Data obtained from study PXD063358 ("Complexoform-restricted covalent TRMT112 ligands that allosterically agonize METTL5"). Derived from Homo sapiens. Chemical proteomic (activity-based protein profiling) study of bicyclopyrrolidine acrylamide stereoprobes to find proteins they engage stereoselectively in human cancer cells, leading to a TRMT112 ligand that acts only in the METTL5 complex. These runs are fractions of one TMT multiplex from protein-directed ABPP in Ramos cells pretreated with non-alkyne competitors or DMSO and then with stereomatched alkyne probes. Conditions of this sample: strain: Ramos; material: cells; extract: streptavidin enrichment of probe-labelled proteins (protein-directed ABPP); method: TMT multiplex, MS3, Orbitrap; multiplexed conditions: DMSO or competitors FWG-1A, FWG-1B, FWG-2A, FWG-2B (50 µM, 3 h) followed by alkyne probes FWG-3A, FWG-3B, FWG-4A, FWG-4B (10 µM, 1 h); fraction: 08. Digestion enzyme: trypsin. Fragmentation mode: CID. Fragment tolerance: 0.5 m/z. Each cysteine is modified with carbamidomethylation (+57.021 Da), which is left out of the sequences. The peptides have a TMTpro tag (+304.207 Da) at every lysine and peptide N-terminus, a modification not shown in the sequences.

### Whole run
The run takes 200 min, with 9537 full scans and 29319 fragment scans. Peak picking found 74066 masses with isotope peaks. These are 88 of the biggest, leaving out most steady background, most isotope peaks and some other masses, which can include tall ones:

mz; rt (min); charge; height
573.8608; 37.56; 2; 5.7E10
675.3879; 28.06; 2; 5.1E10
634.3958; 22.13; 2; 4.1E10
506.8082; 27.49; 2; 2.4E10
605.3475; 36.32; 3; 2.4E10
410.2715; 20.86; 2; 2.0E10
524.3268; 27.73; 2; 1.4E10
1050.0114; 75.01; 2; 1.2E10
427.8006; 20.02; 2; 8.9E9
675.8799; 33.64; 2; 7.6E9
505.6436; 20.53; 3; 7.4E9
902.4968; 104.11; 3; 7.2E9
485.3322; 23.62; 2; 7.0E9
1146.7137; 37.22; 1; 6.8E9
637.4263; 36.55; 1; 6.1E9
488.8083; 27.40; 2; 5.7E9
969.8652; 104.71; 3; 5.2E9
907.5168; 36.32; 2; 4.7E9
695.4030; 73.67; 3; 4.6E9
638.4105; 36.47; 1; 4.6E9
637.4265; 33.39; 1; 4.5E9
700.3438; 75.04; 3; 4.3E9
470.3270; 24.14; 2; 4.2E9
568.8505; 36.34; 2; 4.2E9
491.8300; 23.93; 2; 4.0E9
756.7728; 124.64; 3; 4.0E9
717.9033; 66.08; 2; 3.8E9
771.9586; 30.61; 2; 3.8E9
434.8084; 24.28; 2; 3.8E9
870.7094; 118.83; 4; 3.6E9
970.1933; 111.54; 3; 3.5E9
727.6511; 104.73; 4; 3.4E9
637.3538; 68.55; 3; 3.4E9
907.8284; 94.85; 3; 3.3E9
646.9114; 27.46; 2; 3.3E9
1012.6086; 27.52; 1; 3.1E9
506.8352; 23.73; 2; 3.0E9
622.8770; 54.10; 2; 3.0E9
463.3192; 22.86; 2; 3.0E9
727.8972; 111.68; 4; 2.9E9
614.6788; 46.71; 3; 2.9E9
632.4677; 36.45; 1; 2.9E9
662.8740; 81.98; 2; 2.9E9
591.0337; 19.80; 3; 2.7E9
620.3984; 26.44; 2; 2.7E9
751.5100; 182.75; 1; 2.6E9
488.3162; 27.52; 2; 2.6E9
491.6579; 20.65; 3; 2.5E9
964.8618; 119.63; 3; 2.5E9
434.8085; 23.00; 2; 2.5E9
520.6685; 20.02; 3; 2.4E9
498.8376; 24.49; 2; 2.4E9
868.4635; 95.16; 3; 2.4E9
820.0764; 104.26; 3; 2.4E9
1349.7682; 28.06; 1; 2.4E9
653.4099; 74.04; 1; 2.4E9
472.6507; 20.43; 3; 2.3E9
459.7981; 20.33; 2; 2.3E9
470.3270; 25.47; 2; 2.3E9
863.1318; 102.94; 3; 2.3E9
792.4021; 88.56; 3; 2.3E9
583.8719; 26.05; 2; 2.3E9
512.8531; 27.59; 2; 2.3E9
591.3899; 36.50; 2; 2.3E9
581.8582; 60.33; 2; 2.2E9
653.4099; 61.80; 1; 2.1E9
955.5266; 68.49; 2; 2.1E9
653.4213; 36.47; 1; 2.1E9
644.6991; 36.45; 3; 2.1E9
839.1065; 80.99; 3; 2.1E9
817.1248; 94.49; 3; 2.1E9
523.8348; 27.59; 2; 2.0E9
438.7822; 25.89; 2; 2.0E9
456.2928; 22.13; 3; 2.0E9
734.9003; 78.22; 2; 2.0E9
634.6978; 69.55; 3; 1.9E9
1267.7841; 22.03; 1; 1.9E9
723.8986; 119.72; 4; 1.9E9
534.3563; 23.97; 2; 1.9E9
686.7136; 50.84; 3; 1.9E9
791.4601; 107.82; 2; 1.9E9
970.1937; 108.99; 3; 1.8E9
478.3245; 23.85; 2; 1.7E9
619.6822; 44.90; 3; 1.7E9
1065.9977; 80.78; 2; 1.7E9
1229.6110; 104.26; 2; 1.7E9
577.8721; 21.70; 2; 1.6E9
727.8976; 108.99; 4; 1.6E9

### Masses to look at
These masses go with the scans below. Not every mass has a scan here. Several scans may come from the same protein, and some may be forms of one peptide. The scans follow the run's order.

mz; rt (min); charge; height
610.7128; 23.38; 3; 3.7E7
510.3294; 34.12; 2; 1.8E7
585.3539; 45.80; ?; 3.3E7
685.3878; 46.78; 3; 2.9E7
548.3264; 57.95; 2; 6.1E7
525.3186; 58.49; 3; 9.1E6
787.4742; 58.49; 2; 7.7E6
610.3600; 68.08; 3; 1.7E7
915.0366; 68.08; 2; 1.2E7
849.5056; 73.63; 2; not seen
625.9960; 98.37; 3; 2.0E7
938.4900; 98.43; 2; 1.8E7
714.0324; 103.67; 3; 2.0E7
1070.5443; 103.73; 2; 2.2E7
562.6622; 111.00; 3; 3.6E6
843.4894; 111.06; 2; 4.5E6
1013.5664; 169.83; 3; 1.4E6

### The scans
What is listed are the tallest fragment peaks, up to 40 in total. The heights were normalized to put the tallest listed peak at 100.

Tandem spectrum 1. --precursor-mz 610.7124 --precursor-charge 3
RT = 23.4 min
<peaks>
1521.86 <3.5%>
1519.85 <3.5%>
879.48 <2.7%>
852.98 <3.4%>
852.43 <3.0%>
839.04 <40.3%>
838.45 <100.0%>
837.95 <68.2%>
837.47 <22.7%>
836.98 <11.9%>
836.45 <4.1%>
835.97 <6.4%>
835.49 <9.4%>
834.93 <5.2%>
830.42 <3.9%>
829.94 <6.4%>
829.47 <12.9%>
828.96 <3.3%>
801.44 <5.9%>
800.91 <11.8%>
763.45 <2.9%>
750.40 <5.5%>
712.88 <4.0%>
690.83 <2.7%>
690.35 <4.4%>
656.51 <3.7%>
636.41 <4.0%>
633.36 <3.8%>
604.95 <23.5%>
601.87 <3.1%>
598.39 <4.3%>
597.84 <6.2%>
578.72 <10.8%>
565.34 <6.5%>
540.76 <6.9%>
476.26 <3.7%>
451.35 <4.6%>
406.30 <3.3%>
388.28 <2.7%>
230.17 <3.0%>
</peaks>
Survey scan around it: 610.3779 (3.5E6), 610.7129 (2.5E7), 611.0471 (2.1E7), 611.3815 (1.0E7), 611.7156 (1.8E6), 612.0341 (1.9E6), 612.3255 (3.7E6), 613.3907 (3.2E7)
First choice: TLKENANK
Match probability: 90%
Lower-ranked matches: none
Protein: S-methyl-5'-thioadenosine phosphorylase (MTAP, Q13126)
Identified fragments:
  604.95 prec-H2O^3+
  540.76 b4^2+
  565.34 y2
  597.84 b5^2+
  750.40 y4
  451.35 y1
  690.35 b7^2+
  712.88 y7^2+
  636.41 y3
  633.36 b6^2+
  656.51 y6^2+
  406.30 b1
  879.48 y5

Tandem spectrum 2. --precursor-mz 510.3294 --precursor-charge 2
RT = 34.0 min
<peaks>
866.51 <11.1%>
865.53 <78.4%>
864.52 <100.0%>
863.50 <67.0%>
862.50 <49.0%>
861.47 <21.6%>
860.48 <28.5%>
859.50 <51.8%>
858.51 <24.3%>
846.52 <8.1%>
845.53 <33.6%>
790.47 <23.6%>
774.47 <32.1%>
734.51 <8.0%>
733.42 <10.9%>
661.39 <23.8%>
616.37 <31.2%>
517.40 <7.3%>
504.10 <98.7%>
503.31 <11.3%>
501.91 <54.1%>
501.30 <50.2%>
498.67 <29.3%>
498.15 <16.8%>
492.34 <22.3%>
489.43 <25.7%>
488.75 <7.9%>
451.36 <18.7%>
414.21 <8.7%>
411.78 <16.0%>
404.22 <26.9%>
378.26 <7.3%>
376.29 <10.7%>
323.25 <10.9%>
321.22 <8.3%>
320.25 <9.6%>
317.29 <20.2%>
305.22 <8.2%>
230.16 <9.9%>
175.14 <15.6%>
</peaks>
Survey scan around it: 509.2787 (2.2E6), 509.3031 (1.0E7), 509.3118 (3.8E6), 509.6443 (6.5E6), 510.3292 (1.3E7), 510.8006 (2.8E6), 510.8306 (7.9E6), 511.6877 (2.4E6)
First choice: VISGIAR
Match probability: 95%
Lower-ranked matches: none
Protein: TRAF family member-associated NF-kappa-B activator (TANK, Q92844)
Identified fragments:
  501.30 prec-H2O^2+
  845.53 b6
  774.47 b5
  616.37 y6
  404.22 b1
  489.43 a2
  661.39 b4
  175.14 y1
  503.31 y5
  376.29 a1
  846.52 b6 isotope
  517.40 b2

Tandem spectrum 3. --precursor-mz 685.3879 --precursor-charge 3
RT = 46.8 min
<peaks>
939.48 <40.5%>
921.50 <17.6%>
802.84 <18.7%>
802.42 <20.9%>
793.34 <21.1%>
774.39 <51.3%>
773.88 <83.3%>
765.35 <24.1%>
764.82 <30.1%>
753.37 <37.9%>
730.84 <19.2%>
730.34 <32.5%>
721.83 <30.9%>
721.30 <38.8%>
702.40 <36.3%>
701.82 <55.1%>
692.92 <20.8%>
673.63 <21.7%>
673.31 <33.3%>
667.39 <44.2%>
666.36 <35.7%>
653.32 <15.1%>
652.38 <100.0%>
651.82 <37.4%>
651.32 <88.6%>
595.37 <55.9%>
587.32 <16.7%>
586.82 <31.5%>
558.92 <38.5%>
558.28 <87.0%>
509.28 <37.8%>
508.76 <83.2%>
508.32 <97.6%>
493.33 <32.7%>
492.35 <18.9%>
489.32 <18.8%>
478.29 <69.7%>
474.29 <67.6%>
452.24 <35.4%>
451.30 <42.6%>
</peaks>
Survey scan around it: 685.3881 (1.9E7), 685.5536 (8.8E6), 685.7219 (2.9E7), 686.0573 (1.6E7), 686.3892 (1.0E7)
First choice: HQSFVLVGETGSGK
Match probability: 99%
Lower-ranked matches: none
Protein: ATP-dependent RNA helicase DHX15 (DHX15, O43143)
Identified fragments:
  652.38 y4
  508.32 y2
  651.32 b9^2+
  558.28 b7^2+
  773.88 b12^2+
  508.76 b6^2+
  595.37 y3
  701.82 b10^2+
  451.30 y1
  939.48 y7
  753.37 y5
  730.34 b11^2+
  586.82 b8^2+
  765.35 b12-NH3^2+ or b12-H2O^2+
  793.34 b13-H2O^2+
  802.42 b13^2+
  692.92 b10-H2O^2+
  921.50 y7-H2O
  653.32 y4 isotope

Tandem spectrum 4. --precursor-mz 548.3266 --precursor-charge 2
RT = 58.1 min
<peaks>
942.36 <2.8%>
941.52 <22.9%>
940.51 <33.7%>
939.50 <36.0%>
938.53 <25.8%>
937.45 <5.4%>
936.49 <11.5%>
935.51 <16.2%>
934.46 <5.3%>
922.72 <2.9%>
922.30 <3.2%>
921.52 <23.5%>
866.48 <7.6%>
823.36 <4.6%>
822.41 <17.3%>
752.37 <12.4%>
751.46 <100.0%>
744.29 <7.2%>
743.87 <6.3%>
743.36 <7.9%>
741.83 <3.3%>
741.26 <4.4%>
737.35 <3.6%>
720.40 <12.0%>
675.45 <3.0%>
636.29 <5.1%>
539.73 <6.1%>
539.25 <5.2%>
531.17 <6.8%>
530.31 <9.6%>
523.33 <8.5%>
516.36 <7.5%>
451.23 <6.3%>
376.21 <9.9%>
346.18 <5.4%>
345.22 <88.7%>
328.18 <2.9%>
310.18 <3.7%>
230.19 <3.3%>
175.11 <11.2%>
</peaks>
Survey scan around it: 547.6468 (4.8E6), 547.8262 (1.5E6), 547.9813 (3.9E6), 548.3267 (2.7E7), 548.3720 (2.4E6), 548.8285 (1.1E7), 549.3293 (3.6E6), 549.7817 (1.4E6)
First choice: AFLDAVR
Match probability: 99%
Lower-ranked matches: none
Protein: Protein Niban 3 (NIBAN3, Q86XR2)
Identified fragments:
  751.46 b4
  345.22 y3
  921.52 b6
  822.41 b5
  752.37 b4 isotope
  720.40 y6
  175.11 y1
  376.21 b1
  523.33 b2
  636.29 b3
  823.36 b5 isotope
  328.18 y3-NH3

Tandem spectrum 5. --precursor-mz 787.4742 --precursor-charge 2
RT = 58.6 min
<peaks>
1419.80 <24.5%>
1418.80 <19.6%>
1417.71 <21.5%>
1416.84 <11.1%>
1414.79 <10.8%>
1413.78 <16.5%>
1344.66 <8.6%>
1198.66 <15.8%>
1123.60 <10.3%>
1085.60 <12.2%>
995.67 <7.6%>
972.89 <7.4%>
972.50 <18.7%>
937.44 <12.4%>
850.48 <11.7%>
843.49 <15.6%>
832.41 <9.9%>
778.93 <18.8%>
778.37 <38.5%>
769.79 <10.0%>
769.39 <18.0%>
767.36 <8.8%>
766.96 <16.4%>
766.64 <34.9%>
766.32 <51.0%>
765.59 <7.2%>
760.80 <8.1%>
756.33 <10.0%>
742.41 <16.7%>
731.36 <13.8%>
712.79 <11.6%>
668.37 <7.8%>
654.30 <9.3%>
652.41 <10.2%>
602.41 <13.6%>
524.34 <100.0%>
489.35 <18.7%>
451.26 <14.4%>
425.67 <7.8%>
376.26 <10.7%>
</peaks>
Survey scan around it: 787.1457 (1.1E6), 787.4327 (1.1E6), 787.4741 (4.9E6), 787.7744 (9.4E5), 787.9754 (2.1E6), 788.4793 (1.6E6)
First choice: ALIETYQK
Match probability: 99%
Lower-ranked matches: none
Protein: Outer kinetochore KNL1 complex subunit KNL1 (KNL1, Q8NG31)
Identified fragments:
  778.37 prec-H2O^2+
  489.35 b2
  972.50 y5
  742.41 y3
  1198.66 y7
  843.49 y4
  451.26 y1
  731.36 b4
  602.41 b3
  1085.60 y6
  376.26 b1
  1123.60 b7
  832.41 b5
  995.67 b6

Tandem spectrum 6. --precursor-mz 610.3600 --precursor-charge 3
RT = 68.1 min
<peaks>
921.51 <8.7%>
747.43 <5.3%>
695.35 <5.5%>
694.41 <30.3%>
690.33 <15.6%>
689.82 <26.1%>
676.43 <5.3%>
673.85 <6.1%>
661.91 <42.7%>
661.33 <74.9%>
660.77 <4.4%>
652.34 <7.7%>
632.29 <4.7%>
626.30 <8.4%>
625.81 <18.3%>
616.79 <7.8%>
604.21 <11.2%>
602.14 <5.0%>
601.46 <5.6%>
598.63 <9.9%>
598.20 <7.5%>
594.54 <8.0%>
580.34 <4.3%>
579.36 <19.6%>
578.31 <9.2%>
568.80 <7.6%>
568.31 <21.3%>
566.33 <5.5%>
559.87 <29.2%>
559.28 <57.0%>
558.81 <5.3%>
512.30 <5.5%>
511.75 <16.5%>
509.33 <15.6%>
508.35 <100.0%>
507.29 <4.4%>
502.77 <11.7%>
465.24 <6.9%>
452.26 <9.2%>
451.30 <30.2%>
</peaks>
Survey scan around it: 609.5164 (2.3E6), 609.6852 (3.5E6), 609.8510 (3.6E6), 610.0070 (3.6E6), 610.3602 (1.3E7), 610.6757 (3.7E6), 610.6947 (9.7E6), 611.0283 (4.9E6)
First choice: VIVM[Oxidation]SATLDAGK
Match probability: 99%
Lower-ranked matches: none
Protein: ATP-dependent RNA helicase DHX15 (DHX15, O43143)
Identified fragments:
  508.35 y2
  661.33 b10^2+
  559.28 b8-H2O^2+
  694.41 y4
  451.30 y1
  689.82 b11^2+
  568.31 b8^2+
  579.36 y3
  625.81 b9^2+
  511.75 b7^2+
  509.33 y2 isotope
  502.77 b7-H2O^2+
  452.26 y1 isotope
  921.51 b6
  652.34 b10-H2O^2+
  695.35 y4 isotope
  676.43 y4-H2O
  580.34 y3 isotope

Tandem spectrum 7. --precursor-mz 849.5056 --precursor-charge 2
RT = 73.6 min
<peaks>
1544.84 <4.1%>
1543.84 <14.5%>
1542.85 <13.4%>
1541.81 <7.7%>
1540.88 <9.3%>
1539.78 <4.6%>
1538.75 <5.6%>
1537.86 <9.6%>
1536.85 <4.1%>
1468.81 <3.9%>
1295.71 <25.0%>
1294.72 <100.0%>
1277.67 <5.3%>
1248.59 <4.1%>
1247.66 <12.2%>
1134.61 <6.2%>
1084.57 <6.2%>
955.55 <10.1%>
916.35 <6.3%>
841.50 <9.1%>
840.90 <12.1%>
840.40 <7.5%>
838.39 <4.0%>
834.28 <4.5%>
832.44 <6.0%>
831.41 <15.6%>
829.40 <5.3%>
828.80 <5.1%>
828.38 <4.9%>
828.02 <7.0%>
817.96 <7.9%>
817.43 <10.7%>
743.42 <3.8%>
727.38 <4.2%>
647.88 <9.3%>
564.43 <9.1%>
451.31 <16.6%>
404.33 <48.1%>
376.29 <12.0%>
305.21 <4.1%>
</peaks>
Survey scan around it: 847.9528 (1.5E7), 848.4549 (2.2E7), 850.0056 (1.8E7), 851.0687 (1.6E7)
First choice: VPLENNYLK
Match probability: 99%
Lower-ranked matches: none
Protein: Outer kinetochore KNL1 complex subunit KNL1 (KNL1, Q8NG31)
Identified fragments:
  1294.72 y8
  404.33 b1
  1295.71 y8 isotope
  451.31 y1
  1247.66 b8
  376.29 a1
  955.55 y5
  647.88 y8^2+
  564.43 y2
  841.50 y4
  1134.61 b7
  1084.57 y6
  829.40 a5
  1277.67 y8-NH3
  727.38 y3
  1248.59 b8 isotope
  743.42 b4

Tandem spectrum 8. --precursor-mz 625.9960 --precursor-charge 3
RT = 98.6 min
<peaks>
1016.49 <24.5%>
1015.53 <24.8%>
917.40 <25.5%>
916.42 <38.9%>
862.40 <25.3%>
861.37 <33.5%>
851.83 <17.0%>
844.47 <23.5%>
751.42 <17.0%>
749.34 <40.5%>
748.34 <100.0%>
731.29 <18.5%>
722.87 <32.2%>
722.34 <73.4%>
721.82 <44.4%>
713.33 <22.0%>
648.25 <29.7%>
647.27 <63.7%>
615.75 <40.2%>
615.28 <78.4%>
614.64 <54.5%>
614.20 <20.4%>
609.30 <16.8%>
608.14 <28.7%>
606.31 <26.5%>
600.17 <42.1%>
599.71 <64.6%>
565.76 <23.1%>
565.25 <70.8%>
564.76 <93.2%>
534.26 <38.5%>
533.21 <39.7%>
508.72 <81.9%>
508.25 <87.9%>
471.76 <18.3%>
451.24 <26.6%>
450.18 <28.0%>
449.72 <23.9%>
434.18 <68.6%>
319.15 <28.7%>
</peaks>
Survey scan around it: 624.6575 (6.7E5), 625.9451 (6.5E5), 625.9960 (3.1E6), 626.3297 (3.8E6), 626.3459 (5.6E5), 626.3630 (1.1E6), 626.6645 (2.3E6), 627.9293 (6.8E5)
First choice: ETFSFVLTNVDGSR
Match probability: 99%
Lower-ranked matches: none
Protein: DENN domain-containing protein 2D (DENND2D, Q9H6A0)
Identified fragments:
  748.34 y7
  564.76 b7^2+
  615.28 b8^2+
  434.18 y4 or b1
  647.27 y6
  721.82 y13^2+ or b10^2+
  749.34 y7 isotope
  533.21 y5
  916.42 b5
  861.37 y8
  648.25 y6 isotope
  319.15 y3
  606.31 b8-H2O^2+
  917.40 b5 isotope
  1015.53 b6
  731.29 y7-NH3
  471.76 y9-H2O^2+
  751.42 b4-H2O
  851.83 b13^2+

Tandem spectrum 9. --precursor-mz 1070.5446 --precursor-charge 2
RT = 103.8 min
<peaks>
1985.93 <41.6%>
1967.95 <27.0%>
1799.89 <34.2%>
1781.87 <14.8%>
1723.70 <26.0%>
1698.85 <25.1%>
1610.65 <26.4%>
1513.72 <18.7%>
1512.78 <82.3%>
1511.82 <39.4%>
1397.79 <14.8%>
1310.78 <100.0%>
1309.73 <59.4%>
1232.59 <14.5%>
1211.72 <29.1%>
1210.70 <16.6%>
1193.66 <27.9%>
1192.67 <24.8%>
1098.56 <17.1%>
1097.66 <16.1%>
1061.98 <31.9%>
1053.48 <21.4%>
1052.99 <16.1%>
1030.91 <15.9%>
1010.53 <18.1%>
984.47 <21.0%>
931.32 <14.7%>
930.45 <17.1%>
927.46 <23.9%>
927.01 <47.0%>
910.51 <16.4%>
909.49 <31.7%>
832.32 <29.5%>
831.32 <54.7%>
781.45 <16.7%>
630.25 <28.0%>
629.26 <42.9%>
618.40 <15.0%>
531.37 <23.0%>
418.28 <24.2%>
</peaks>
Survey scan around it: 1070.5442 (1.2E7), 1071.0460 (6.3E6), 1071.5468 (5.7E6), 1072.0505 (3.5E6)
First choice: LLSYQTSLVSDGETWH
Match probability: 99%
Lower-ranked matches: none
Protein: D-3-phosphoglycerate dehydrogenase (PHGDH, O43175)
Identified fragments:
  1309.73 b9
  831.32 y7
  629.26 y5
  1511.82 b11
  909.49 b5
  832.32 y7 isotope
  1193.66 b8-NH3
  1967.95 b15-NH3
  1192.67 b8-H2O
  418.28 b1
  531.37 b2
  1010.53 b6
  930.45 y8
  781.45 b4
  1210.70 b8
  910.51 b5 isotope
  1097.66 b7
  618.40 b3
  1781.87 b14-NH3

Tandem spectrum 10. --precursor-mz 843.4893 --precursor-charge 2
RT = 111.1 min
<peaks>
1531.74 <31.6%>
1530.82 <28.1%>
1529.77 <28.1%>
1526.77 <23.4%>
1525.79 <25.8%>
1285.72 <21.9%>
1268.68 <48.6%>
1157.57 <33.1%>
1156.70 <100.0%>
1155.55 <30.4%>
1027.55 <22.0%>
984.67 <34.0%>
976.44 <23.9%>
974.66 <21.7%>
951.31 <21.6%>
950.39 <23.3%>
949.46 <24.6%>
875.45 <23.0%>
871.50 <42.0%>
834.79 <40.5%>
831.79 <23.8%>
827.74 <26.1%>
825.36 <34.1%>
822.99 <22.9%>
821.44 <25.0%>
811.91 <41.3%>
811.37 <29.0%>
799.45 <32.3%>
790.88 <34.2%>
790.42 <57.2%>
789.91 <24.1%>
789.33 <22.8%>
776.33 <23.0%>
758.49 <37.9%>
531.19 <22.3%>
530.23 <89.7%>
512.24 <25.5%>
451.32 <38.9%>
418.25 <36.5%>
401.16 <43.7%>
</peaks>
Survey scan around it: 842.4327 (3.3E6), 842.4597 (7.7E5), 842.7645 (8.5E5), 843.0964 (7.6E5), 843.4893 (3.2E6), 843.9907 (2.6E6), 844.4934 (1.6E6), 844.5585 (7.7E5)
First choice: LIQVLIGDEPER
Match probability: 99%
Lower-ranked matches: none
Protein: Protein HGH1 homolog (HGH1, Q9BTY7)
Identified fragments:
  1156.70 b8
  530.23 y4
  1268.68 y11
  401.16 y3
  871.50 b5
  834.79 prec-H2O^2+
  758.49 b4
  418.25 b1
  984.67 b6
  1157.57 b8 isotope
  1155.55 y10
  512.24 y4-H2O
  531.19 y4 isotope
  1027.55 y9
  1285.72 b9

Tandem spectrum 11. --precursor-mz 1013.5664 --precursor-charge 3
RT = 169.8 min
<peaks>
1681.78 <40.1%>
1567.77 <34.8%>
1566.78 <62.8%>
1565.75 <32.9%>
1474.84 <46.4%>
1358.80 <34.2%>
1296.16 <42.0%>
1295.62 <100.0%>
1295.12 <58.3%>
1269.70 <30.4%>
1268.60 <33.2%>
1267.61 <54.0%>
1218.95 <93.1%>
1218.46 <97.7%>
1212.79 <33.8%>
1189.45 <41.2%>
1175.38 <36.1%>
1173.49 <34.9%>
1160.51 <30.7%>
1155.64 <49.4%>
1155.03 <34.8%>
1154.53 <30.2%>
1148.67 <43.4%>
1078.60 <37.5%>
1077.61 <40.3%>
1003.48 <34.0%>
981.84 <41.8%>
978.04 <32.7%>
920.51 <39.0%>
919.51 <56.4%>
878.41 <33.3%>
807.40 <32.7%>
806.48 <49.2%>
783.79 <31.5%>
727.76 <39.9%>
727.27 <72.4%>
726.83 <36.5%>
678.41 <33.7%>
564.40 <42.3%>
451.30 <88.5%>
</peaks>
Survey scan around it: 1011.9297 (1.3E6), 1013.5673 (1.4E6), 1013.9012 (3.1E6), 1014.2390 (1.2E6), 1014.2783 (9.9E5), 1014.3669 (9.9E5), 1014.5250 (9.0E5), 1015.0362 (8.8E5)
First choice: TEETLFEIQGIDPIASAIQNLK
Match probability: 99%
Lower-ranked matches: none
Protein: TRAF family member-associated NF-kappa-B activator (TANK, Q92844)
Identified fragments:
  451.30 y1
  1295.12 b21^2+
  919.51 y5
  1267.61 b8
  806.48 y4
  1148.67 y8
  564.40 y2
  981.84 b15^2+
  1077.61 y7
  920.51 y5 isotope
  1358.80 y10
  678.41 y3
  878.41 b5
  1268.60 b8 isotope
  1565.75 b11
  807.40 y4 isotope
  783.79 b11^2+
  1154.53 b7

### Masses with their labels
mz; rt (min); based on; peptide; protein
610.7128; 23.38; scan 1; TLKENANK; MTAP
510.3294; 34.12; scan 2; VISGIAR; TANK
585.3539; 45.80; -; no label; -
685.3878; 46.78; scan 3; HQSFVLVGETGSGK; DHX15
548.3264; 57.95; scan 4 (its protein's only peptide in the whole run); AFLDAVR; NIBAN3 (rests on one peptide)
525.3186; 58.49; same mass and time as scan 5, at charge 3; ALIETYQK; KNL1
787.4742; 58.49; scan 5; ALIETYQK; KNL1
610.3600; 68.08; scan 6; VIVM[Oxidation]SATLDAGK; DHX15
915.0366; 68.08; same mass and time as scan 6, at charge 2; VIVM[Oxidation]SATLDAGK; DHX15
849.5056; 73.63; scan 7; VPLENNYLK; KNL1
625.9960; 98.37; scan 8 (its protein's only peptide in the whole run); ETFSFVLTNVDGSR; DENND2D (rests on one peptide)
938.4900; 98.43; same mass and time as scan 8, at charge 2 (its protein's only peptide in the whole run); ETFSFVLTNVDGSR; DENND2D (rests on one peptide)
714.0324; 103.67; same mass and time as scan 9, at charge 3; LLSYQTSLVSDGETWH; PHGDH
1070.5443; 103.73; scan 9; LLSYQTSLVSDGETWH; PHGDH
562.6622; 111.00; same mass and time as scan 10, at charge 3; LIQVLIGDEPER; HGH1
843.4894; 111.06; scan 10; LIQVLIGDEPER; HGH1
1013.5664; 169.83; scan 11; TEETLFEIQGIDPIASAIQNLK; TANK

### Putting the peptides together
- Scans 2 and 11: 2 peptides of TRAF family member-associated NF-kappa-B activator (TANK, Q92844). These scans cover residues 98-104 and 283-304 of its 425 residues.
- Scans 3 and 6: 2 peptides of ATP-dependent RNA helicase DHX15 (DHX15, O43143). These scans cover residues 153-166 and 288-299 of its 795 residues.
- Scans 5 and 7: 2 peptides of Outer kinetochore KNL1 complex subunit KNL1 (KNL1, Q8NG31). These scans cover residues 1763-1770 and 2316-2324 of its 2342 residues.